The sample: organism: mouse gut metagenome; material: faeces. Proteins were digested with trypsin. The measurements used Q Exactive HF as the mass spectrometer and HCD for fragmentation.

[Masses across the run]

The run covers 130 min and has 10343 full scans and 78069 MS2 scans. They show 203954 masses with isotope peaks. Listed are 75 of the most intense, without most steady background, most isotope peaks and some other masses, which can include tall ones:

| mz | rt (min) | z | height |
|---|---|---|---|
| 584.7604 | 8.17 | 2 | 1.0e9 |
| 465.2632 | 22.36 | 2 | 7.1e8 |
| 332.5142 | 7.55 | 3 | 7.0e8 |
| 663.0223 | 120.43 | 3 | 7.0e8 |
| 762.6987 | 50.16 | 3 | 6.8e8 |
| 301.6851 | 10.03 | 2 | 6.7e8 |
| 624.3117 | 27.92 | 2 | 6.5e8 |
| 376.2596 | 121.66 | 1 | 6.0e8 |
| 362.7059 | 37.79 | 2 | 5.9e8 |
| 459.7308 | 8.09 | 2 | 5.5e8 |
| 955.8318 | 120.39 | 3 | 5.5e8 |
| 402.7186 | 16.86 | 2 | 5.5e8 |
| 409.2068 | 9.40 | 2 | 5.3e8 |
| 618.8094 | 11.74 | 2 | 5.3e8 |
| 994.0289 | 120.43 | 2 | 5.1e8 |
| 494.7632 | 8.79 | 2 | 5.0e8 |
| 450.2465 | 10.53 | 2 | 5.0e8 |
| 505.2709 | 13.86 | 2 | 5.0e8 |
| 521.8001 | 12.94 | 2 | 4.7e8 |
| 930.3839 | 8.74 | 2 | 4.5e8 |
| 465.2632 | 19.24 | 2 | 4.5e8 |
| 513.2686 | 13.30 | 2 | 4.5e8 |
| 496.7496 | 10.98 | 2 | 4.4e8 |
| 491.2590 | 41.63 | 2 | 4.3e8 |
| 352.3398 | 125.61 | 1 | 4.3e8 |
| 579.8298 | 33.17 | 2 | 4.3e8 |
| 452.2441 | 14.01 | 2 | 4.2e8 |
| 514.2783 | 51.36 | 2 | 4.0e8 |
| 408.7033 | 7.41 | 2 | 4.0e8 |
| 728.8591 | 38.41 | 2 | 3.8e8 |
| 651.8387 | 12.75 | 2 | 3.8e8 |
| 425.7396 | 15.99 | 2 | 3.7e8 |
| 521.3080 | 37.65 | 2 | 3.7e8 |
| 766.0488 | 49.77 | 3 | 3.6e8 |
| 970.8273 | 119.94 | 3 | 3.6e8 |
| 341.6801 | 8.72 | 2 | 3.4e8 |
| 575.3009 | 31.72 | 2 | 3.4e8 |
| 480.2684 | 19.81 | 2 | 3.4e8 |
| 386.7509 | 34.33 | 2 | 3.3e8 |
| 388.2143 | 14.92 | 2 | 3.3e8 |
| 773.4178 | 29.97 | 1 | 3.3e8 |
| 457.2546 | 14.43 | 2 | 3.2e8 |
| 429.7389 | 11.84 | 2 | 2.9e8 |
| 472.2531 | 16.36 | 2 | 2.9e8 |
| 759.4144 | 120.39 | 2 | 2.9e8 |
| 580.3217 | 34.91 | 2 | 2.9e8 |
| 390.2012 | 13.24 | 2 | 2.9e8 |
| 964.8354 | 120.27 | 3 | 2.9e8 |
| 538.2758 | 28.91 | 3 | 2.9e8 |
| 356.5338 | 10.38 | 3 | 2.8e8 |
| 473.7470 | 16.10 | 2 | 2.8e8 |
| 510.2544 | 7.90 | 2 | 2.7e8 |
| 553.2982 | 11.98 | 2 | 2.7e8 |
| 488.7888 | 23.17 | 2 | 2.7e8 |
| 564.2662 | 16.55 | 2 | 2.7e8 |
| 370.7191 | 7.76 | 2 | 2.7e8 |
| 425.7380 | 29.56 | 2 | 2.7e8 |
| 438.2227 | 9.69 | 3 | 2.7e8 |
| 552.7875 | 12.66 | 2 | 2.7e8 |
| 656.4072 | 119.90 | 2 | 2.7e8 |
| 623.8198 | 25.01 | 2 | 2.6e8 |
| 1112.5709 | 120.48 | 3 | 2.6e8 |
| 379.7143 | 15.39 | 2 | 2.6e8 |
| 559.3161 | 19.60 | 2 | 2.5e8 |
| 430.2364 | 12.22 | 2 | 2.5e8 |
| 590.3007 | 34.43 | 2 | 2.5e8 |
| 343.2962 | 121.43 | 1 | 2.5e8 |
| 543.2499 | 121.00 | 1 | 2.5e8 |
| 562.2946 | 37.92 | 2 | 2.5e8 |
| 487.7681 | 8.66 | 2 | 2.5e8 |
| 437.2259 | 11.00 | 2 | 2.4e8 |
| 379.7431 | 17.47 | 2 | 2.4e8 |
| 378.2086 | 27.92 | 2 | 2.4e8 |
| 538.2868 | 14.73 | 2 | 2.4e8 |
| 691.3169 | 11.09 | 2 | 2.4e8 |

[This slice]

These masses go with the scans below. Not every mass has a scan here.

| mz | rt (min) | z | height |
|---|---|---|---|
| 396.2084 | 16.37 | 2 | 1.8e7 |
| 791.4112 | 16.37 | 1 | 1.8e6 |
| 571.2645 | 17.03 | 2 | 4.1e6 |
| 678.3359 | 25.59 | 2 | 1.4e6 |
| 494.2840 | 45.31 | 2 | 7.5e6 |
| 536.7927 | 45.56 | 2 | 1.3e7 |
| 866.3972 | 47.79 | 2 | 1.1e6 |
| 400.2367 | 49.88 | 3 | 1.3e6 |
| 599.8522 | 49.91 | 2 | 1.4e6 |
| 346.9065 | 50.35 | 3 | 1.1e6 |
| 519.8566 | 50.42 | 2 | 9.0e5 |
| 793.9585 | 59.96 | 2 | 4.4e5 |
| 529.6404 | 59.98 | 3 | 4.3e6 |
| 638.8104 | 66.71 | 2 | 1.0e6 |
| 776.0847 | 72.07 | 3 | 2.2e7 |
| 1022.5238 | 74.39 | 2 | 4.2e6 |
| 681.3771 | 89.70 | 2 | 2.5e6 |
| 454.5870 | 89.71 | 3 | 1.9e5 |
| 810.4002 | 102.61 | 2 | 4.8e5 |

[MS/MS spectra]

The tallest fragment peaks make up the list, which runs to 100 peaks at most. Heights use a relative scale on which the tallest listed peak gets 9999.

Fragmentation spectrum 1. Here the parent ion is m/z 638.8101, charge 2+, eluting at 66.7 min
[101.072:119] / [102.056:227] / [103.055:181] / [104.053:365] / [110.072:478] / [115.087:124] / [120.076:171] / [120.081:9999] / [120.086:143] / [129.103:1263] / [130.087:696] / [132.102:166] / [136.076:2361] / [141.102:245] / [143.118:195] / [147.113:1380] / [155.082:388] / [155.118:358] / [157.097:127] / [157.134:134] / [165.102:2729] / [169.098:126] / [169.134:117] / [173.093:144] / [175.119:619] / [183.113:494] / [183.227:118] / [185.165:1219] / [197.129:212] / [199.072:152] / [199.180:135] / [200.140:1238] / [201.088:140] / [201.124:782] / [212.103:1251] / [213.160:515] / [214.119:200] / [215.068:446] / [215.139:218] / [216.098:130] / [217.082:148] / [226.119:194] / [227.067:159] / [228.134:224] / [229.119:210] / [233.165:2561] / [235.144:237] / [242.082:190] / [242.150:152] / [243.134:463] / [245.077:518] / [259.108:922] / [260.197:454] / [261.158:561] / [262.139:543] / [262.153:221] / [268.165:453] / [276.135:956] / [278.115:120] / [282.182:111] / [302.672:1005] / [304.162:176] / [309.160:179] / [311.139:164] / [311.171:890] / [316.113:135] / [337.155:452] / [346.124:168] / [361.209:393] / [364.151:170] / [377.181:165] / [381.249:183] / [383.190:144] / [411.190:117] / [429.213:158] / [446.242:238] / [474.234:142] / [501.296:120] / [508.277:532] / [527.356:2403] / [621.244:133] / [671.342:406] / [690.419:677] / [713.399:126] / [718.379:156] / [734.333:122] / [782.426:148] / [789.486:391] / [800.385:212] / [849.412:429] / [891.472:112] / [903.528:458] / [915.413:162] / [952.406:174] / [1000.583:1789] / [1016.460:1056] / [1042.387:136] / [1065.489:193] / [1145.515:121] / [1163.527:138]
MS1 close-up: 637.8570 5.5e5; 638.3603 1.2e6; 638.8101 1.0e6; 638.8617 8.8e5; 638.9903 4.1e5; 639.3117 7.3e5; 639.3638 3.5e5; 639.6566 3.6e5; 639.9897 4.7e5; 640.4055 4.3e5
Top hit: IFTDEYFVDK, probability 0.99
Annotated peaks: imm. E 102.056 | imm. F 120.081 | y1-H2O 129.103 | y1-NH3 130.087 | imm. Y 136.076 | y1 147.113 | a2 233.165 | b2 261.158 | y2 262.139 | int TDE 346.124 | y3 361.209 | int FTD 364.151 | y4 508.277 | y5 671.342 | y6 800.385 | y7 915.413 | y8 1016.460 | y9-H2O 1145.515 | y9 1163.527

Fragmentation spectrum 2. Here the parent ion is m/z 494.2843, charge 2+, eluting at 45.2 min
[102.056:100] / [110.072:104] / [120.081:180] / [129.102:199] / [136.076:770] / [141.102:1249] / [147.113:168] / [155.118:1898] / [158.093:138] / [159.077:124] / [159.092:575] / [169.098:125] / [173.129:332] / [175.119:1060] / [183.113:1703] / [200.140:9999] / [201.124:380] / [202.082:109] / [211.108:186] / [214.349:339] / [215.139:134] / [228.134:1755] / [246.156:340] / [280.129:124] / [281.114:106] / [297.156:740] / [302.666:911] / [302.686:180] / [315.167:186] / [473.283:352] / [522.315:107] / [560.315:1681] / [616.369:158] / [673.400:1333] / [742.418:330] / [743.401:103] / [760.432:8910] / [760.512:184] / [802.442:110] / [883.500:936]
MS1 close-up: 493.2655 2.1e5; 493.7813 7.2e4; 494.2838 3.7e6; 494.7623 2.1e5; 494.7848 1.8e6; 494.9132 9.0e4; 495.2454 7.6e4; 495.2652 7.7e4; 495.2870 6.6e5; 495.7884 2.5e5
Top hit: NISISNIAR, probability 0.99
Annotated peaks: y1-NH3 158.093 | int IS-CO 173.129 | y1 175.119 | int IS-H2O 183.113 | a2 200.140 | int IS 201.124 | int SN 202.082 | b2-NH3 211.108 | b2 228.134 | y2 246.156 | b3-H2O 297.156 | b3 315.167 | y4 473.283 | y5 560.315 | y6 673.400 | y7-NH3 743.401 | y7 760.432

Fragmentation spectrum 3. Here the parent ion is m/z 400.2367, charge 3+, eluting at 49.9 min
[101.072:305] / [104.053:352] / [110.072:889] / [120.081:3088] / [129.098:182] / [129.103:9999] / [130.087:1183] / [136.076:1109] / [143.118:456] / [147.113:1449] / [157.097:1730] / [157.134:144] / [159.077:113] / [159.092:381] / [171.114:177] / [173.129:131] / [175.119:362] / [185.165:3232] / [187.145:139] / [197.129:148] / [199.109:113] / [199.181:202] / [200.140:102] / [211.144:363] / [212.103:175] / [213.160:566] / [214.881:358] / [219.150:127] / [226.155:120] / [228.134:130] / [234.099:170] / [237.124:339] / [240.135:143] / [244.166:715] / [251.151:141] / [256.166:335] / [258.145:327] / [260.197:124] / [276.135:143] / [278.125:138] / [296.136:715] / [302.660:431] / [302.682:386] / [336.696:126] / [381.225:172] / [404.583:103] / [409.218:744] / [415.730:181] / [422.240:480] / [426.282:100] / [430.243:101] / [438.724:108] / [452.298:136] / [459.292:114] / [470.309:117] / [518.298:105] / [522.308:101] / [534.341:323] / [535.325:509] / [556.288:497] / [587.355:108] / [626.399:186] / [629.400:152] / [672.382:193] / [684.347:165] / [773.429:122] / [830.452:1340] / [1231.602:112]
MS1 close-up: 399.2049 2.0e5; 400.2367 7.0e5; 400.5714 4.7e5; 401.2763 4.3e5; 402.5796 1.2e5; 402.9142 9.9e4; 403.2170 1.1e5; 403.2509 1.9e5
Top hit: GVVIGTHLFQK, probability 0.99
Annotated peaks: imm. Q 101.072 | imm. H 110.072 | imm. F 120.081 | a2 129.103 | y1-NH3 130.087 | int IG-CO 143.118 | y1 147.113 | b2 157.097 | int GT 159.077 | int IG 171.114 | int VI-CO 185.165 | int VI 213.160 | int HL 251.151 | b3 256.166 | y2-NH3 258.145 | int FQ 276.135 | int GTH-H2O 278.125 | int GTH 296.136 | y5²⁺ 336.696 | int IGTH 409.218 | y7²⁺ 415.730 | y3 422.240 | y4-NH3 518.298 | y4 535.325 | y5 672.382 | y6 773.429 | y7 830.452

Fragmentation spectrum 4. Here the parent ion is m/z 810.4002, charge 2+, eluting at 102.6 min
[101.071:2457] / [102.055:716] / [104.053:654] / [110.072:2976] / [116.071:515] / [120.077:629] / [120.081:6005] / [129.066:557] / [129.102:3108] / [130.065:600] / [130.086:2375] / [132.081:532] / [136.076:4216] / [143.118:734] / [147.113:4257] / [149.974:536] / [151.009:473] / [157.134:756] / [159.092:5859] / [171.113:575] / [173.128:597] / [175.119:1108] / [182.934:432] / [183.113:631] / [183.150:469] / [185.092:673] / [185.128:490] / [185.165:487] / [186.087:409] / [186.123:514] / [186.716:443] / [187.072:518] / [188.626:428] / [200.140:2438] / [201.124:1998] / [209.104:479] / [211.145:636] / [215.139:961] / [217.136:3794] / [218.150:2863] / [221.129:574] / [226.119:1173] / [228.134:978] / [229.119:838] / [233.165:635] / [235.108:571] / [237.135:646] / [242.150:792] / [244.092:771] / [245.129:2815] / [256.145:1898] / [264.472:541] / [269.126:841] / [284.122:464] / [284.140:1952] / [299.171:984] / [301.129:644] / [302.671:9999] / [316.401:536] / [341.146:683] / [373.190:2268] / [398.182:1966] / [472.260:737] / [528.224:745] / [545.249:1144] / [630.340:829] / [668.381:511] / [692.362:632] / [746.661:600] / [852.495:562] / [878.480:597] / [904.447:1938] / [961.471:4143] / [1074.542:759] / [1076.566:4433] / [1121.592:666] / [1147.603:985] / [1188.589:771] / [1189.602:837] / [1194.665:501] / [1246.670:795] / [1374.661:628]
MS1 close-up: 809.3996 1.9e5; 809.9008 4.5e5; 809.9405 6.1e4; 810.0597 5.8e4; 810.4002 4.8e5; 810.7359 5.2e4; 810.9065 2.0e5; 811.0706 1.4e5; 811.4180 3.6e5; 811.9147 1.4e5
Top hit: FPWNIGPDEMTIAK isolated at M+1, probability 0.99
Annotated peaks: imm. E 102.055 | imm. M 104.053 | imm. F 120.081 | y1-H2O 129.102 | y1-NH3 130.086 | y1 147.113 | imm. W 159.092 | y2-H2O 200.140 | y2-NH3 201.124 | a2 217.136 | y2 218.150 | b2 245.129 | int PWN 398.182 | b4-NH3 528.224 | b4 545.249 | y6 692.362 | y8 904.447 | y9 961.471 | y10 1074.542 | y11 1188.589 | y11 isotope 1189.602 | y12 1374.661

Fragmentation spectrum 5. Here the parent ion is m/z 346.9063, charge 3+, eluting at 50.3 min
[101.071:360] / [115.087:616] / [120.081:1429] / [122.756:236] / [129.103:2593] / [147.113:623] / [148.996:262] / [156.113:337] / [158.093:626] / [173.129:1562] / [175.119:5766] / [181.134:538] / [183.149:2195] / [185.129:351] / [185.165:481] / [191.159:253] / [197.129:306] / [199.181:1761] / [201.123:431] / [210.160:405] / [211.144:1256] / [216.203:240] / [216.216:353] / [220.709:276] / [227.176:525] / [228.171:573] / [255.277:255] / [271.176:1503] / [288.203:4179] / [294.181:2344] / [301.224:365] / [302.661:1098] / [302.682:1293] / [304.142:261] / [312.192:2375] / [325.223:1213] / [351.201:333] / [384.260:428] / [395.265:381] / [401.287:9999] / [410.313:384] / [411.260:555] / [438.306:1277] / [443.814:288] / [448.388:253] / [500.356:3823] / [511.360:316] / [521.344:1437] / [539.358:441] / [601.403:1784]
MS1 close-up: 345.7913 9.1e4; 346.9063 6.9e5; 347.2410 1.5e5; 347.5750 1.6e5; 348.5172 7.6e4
Top hit: KVPITVLLR, probability 0.99
Annotated peaks: y1-NH3 158.093 | int TV-CO 173.129 | y1 175.119 | int VP 197.129 | int LL-CO 199.181 | int TV 201.123 | b2-H2O 210.160 | b2-NH3 211.144 | int LL 227.176 | b2 228.171 | y2-NH3 271.176 | y2 288.203 | int PIT-H2O 294.181 | int PIT 312.192 | b3 325.223 | y3-NH3 384.260 | y3 401.287 | a4 410.313 | int VPIT 411.260 | b4 438.306 | y4 500.356 | a5 511.360 | b5-H2O 521.344 | b5 539.358 | y5 601.403

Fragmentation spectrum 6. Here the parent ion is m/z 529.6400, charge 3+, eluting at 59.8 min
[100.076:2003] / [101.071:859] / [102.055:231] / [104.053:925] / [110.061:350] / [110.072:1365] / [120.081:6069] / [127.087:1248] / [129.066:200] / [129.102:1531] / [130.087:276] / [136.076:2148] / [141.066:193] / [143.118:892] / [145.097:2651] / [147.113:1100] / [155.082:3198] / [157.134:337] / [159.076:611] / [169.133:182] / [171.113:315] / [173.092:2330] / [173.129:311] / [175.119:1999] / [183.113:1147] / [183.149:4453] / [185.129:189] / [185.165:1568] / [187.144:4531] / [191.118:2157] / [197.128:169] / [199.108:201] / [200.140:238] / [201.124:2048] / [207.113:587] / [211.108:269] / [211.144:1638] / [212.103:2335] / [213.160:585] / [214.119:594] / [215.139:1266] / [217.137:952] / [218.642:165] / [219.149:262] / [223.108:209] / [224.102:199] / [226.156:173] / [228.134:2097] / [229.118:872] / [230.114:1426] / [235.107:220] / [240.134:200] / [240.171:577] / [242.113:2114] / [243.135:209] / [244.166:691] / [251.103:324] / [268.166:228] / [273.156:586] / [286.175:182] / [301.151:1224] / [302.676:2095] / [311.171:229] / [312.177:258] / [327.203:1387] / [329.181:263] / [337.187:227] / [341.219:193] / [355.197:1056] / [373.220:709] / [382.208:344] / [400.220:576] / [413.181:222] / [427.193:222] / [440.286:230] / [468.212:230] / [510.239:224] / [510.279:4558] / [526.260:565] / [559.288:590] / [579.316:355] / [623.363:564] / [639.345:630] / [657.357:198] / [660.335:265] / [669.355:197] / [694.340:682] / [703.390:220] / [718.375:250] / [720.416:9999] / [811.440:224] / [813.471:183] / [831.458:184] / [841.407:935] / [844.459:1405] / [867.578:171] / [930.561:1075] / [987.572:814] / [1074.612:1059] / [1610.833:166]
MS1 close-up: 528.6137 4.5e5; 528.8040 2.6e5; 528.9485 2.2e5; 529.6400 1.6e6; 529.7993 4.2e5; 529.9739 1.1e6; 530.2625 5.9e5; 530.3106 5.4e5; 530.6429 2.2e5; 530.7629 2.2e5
Top hit: ATGAVISGPIPLPTHR, probability 0.99
Annotated peaks: imm. H 110.072 | a2 145.097 | b2-H2O 155.082 | b2 173.092 | y1 175.119 | b3-H2O 212.103 | int SGP-H2O 224.102 | int GAV 228.134 | b3 230.114 | int SGP 242.113 | int GPI 268.166 | a4 273.156 | b4 301.151 | y2 312.177 | int TGAV 329.181 | int GAVI 341.219 | int ISGP 355.197 | b5-H2O 382.208 | b5 400.220 | y4 510.279 | y5 623.363 | b8-H2O 639.345 | b8 657.357 | y6-NH3 703.390 | y6 720.416 | y8 930.561 | y9 987.572 | y10 1074.612

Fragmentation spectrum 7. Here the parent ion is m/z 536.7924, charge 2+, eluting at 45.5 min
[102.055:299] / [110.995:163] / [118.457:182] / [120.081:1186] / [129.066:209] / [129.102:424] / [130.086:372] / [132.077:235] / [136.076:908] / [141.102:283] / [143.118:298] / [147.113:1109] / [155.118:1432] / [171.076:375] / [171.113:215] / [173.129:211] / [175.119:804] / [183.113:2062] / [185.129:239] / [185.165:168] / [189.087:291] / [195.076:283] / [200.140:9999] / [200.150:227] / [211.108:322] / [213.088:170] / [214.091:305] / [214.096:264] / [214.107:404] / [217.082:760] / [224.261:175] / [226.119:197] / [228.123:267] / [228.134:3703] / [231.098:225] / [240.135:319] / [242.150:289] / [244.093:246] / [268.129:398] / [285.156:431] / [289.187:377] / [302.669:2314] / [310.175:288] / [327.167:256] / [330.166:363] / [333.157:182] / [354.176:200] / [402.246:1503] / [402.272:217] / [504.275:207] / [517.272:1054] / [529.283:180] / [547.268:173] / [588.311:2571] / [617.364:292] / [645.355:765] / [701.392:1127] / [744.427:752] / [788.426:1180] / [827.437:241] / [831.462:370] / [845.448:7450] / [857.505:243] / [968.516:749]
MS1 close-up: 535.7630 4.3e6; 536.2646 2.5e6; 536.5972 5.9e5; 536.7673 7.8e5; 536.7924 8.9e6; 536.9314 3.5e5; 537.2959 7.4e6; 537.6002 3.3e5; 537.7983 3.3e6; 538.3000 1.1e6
Top hit: NLGSIADLNR, probability 0.99
Annotated peaks: int LG-CO 143.118 | int LG 171.113 | y1 175.119 | int IA 185.129 | a2 200.140 | b2-NH3 211.108 | b2 228.134 | b3-NH3 268.129 | b3 285.156 | b4-H2O 354.176 | y3 402.246 | y4 517.272 | y5 588.311 | y6 701.392 | y7 788.426 | y8-H2O 827.437 | y8 845.448

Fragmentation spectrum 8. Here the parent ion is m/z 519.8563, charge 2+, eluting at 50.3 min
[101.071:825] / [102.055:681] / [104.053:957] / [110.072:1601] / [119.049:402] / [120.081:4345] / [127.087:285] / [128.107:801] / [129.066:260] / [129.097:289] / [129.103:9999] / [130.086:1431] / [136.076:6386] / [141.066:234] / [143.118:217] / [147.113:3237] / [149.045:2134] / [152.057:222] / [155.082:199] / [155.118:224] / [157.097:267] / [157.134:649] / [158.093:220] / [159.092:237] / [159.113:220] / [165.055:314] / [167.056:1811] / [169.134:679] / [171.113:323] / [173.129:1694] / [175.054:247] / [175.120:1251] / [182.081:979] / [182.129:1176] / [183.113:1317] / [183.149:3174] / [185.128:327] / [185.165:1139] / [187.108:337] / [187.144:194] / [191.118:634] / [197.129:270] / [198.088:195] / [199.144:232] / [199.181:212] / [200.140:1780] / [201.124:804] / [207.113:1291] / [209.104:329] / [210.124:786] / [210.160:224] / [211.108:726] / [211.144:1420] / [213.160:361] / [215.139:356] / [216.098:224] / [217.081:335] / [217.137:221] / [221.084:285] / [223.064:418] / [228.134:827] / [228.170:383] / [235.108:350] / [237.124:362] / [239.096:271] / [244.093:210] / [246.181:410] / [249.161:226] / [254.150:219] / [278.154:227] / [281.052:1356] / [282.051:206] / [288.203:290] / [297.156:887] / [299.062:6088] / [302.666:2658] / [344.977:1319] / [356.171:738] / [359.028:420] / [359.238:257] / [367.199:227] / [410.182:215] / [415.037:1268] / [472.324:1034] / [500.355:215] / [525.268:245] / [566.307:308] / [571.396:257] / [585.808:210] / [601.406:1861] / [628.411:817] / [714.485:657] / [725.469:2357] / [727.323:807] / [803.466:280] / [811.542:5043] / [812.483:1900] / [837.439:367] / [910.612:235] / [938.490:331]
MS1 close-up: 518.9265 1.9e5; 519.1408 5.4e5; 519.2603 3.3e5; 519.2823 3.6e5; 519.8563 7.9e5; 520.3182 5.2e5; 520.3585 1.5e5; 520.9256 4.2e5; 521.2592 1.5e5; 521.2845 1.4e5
The same neutral mass as scan 5, in a different charge state and at about the same time. The peaks in common include scan 5's b2, y1, y2, y4 and y5.
Top hit: KVPITVLLR, probability 0.90
Annotated peaks: y1-NH3 158.093 | y1 175.120 | b2-H2O 210.160 | b2-NH3 211.144 | b2 228.170 | y2 288.203 | y4 500.355 | y5 601.406 | y6 714.485 | y7 811.542 | y8 910.612

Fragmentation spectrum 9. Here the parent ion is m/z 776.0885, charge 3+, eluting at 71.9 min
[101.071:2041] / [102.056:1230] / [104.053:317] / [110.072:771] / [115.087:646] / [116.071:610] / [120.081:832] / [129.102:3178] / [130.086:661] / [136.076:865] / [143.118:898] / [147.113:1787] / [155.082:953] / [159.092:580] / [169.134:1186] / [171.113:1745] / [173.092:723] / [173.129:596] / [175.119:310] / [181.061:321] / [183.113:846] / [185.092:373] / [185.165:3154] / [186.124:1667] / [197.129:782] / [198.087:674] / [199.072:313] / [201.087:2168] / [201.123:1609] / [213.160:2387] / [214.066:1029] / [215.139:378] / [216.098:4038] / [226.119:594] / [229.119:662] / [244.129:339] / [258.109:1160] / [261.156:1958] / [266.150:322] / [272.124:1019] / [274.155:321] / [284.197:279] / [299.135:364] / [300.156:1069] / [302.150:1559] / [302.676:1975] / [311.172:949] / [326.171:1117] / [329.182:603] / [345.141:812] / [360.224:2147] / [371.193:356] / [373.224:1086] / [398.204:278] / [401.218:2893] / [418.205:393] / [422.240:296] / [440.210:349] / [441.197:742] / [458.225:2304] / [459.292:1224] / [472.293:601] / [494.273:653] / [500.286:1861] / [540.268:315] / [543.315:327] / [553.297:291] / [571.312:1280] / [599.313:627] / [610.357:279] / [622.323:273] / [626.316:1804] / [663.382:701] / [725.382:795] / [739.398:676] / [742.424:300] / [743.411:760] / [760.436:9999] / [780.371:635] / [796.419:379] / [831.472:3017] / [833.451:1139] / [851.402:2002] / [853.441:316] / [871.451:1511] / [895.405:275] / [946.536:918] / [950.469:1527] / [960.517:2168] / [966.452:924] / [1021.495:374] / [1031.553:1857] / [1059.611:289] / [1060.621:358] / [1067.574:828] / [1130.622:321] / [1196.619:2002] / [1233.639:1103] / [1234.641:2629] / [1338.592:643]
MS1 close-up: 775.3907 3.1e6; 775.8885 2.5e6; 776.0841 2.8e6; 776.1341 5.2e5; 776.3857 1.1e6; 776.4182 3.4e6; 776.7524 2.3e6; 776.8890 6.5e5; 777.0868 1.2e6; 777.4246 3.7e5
Top hit: none found

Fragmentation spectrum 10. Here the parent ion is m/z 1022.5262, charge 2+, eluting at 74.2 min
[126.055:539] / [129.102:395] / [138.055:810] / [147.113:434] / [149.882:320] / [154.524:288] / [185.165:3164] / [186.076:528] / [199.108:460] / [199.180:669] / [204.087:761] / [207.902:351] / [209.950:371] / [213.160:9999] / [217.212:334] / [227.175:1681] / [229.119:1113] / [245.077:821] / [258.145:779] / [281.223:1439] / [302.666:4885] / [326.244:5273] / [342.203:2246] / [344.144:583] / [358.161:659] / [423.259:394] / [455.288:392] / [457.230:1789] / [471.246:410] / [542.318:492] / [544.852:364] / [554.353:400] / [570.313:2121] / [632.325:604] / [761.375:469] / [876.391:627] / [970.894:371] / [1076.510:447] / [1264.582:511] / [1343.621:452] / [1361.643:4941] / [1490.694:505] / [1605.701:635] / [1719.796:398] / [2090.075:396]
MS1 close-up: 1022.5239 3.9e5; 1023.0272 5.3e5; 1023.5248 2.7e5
Top hit: VLILDEPTSSLDEQEVQ[+0.9840]K, probability 0.55 or VLILDEPTSSLDEQ[+0.9840]EVQK, probability 0.40
The fragments leave the site open.
Annotated peaks, taking the likeliest candidate: y1-H2O 129.102 | y1 147.113 | a2 185.165 | int PT 199.108 | int LI-CO 199.180 | b2 213.160 | int LI 227.175 | int LD 229.119 | int DE 245.077 | y2-H2O 258.145 | b3 326.244 | int ILD 342.203 | int LDE 358.161 | int LILD 455.288 | int ILDE 471.246 | b5 554.353 | y5 632.325 | y6 761.375 | y7 876.391 | y9 1076.510 | y11 1264.582 | y12-H2O 1343.621 | y12 1361.643 | y13 1490.694 | y14 1605.701

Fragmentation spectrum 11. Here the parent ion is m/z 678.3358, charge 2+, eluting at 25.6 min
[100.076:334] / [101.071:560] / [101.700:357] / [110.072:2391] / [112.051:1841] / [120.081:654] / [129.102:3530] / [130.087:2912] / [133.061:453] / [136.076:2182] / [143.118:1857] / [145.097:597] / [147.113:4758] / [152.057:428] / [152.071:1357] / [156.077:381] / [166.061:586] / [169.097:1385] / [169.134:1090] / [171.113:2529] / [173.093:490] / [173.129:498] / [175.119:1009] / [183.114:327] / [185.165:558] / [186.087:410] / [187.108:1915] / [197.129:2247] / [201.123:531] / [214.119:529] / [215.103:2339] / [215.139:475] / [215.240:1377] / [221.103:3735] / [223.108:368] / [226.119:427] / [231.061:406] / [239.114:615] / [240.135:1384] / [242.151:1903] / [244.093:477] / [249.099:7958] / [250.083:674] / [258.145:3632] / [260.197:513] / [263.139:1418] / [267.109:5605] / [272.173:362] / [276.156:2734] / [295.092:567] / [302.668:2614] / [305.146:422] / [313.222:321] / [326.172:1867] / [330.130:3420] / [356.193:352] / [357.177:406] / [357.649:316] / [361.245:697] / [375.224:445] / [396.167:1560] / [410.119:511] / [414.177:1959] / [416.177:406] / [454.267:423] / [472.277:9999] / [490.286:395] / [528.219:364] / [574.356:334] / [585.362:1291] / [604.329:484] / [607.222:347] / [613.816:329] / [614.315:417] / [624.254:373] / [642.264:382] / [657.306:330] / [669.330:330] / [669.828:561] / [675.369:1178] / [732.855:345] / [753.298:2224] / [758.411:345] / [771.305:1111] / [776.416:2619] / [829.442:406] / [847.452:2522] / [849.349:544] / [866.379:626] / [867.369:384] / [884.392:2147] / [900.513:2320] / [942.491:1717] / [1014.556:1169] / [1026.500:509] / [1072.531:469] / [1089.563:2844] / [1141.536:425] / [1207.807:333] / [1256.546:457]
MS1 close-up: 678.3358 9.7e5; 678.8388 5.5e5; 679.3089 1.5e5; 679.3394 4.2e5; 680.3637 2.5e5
Top hit: unassigned

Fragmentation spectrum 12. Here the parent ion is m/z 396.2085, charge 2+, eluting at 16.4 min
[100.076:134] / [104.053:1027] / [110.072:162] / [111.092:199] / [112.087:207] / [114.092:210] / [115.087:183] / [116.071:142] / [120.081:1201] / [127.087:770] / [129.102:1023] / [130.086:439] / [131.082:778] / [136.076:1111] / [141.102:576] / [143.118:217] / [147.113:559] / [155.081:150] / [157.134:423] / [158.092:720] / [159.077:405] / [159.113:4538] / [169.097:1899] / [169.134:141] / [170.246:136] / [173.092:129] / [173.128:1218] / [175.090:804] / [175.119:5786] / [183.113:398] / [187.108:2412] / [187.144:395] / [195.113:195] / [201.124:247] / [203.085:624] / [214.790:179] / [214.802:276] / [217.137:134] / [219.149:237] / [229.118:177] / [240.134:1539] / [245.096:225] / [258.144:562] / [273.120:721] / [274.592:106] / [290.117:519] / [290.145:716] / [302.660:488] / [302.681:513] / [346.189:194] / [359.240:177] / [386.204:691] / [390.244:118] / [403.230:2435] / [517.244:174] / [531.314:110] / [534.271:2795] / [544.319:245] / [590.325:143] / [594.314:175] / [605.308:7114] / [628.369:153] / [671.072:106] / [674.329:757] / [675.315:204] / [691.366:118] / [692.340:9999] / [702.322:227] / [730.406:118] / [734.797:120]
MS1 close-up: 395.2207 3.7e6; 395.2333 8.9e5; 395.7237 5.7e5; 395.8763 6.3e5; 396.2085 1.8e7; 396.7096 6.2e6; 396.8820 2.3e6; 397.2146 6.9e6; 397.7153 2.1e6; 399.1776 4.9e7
Top hit: VSAMLDR, probability 0.99
Annotated peaks: imm. M 104.053 | imm. R-NH3 112.087 | int SA-CO 131.082 | y1-NH3 158.092 | int SA 159.077 | a2 159.113 | b2-H2O 169.097 | int AM-CO 175.090 | y1 175.119 | b2 187.108 | int LD-CO 201.124 | int AM 203.085 | int LD 229.118 | b3-H2O 240.134 | b3 258.144 | y2-NH3 273.120 | int SAM 290.117 | y2 290.145 | y3-NH3 386.204 | y3 403.230 | y4-NH3 517.244 | y4 534.271 | y5 605.308 | y6-H2O 674.329 | y6-NH3 675.315 | y6 692.340

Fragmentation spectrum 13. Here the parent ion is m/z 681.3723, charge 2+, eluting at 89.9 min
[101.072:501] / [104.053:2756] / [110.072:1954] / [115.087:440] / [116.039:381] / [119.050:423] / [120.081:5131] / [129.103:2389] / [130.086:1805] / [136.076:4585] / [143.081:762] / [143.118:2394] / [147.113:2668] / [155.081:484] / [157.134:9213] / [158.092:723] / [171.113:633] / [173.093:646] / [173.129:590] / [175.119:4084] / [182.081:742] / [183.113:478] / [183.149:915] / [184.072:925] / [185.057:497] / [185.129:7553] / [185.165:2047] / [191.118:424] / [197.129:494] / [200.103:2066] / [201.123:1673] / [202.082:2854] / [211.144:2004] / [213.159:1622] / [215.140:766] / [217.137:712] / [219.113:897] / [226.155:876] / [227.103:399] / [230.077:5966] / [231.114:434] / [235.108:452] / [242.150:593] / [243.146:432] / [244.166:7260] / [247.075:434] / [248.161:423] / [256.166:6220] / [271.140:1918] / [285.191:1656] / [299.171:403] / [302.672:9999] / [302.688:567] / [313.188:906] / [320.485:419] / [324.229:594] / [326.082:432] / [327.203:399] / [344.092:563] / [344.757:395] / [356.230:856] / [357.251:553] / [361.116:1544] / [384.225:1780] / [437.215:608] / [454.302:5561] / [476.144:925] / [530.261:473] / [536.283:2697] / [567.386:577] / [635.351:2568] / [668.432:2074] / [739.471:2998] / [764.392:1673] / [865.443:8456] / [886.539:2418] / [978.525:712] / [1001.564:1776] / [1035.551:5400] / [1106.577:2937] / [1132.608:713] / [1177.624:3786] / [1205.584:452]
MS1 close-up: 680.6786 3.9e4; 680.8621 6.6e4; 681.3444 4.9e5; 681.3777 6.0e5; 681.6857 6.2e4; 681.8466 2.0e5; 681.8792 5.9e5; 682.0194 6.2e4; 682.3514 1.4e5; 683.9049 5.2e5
Top hit: AIAAGITEVVFDR, probability 0.90
Annotated peaks: imm. F 120.081 | a2 157.134 | y1-NH3 158.092 | y1 175.119 | b2 185.129 | int AAG 200.103 | int AGI 242.150 | b3 256.166 | int IAAG 313.188 | b4 327.203 | a5 356.230 | b5 384.225 | y3 437.215 | y4 536.283 | y5 635.351 | y6 764.392 | y7 865.443 | y8 978.525 | y9 1035.551 | y10 1106.577 | y11 1177.624

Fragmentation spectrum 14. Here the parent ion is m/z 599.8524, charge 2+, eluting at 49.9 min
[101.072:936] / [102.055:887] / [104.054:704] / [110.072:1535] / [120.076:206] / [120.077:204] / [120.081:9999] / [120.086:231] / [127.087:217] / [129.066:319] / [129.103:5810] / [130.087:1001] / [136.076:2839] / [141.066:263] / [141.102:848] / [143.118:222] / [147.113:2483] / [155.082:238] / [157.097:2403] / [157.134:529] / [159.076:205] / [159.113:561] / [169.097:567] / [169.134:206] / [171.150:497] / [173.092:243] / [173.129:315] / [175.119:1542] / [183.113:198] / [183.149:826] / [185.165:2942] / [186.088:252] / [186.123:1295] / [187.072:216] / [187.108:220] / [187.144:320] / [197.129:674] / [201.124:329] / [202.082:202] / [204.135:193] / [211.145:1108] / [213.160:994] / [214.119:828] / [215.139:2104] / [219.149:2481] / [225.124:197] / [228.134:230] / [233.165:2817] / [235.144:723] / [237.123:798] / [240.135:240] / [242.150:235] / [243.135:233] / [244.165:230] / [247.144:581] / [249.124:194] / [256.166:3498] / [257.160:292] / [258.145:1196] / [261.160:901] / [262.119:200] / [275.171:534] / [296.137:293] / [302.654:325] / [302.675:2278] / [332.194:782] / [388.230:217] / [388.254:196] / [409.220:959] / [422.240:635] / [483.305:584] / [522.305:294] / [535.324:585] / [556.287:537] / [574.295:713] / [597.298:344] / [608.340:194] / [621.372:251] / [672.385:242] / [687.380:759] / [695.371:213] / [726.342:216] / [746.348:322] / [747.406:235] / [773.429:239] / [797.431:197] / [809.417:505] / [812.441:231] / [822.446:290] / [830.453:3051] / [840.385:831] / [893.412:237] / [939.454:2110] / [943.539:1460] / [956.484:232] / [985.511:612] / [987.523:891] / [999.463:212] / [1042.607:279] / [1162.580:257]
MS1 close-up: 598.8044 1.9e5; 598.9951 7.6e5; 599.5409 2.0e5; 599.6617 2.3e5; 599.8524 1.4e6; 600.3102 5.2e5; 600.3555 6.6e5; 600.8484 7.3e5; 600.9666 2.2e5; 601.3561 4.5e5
The same neutral mass as scan 3, at another charge and at about the same time. Shared peaks include scan 3's b2, b3, y1, y3, y4, y5, y6 and y7.
Top hit: GVVIGTHLFQK, probability 0.99
Annotated peaks: imm. Q 101.072 | imm. H 110.072 | imm. F 120.081 | a2 129.103 | y1-NH3 130.087 | int GT-H2O 141.066 | y1 147.113 | b2 157.097 | int GT 159.076 | int VI-CO 185.165 | int VI 213.160 | int LF-CO 233.165 | b3 256.166 | y2-H2O 257.160 | y2-NH3 258.145 | int LF 261.160 | y2 275.171 | int GTH 296.137 | int IGTH 409.220 | y3 422.240 | y4 535.324 | y5 672.385 | y6 773.429 | y7-H2O 812.441 | y7 830.453 | y8 943.539 | y9 1042.607

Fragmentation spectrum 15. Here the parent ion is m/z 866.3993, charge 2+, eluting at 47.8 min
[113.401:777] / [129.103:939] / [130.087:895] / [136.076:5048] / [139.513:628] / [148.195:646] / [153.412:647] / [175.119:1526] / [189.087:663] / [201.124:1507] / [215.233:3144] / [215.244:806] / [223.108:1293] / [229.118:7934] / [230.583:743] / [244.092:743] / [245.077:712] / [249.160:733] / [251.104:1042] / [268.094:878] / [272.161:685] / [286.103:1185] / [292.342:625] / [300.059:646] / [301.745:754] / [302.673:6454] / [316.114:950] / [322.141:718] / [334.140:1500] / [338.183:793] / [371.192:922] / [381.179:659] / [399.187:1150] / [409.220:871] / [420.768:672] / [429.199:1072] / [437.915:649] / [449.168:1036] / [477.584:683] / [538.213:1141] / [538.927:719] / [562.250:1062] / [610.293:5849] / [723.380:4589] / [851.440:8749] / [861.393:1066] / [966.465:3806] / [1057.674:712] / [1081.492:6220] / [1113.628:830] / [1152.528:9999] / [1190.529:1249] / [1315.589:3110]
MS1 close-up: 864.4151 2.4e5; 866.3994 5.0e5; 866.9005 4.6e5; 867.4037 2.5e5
Top hit: IDTSYADDGAISNAYR, probability 0.99
Annotated peaks: imm. Y 136.076 | y1 175.119 | int TS 189.087 | a2 201.124 | int SY-CO 223.108 | b2 229.118 | int DGA 244.092 | int SY 251.104 | int AIS 272.161 | int SYA 322.141 | y2 338.183 | b4-H2O 399.187 | y3 409.220 | b5-H2O 562.250 | y5 610.293 | y6 723.380 | y8 851.440 | y9 966.465 | y10 1081.492 | y11 1152.528 | y12 1315.589

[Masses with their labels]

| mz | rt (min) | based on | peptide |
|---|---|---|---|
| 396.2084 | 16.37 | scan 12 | VSAMLDR |
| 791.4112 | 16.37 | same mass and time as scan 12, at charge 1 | VSAMLDR |
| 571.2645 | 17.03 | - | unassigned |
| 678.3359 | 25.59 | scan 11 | unassigned |
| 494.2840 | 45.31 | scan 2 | NISISNIAR |
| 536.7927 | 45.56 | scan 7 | NLGSIADLNR |
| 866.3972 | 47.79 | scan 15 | IDTSYADDGAISNAYR |
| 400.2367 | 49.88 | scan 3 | GVVIGTHLFQK |
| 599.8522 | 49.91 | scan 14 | GVVIGTHLFQK |
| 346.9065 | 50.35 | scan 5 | KVPITVLLR |
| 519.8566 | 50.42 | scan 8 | KVPITVLLR |
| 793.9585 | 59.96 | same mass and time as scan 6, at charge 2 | ATGAVISGPIPLPTHR |
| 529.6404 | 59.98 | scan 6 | ATGAVISGPIPLPTHR |
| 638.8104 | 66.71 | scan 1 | IFTDEYFVDK |
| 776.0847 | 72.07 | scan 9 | unassigned |
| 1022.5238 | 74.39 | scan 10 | VLILDEPTSSLDEQEVQ[+0.9840]K (site uncertain) |
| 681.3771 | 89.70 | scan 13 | AIAAGITEVVFDR |
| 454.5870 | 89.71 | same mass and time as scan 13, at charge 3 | AIAAGITEVVFDR |
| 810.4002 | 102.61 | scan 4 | FPWNIGPDEMTIAK isolated at M+1 |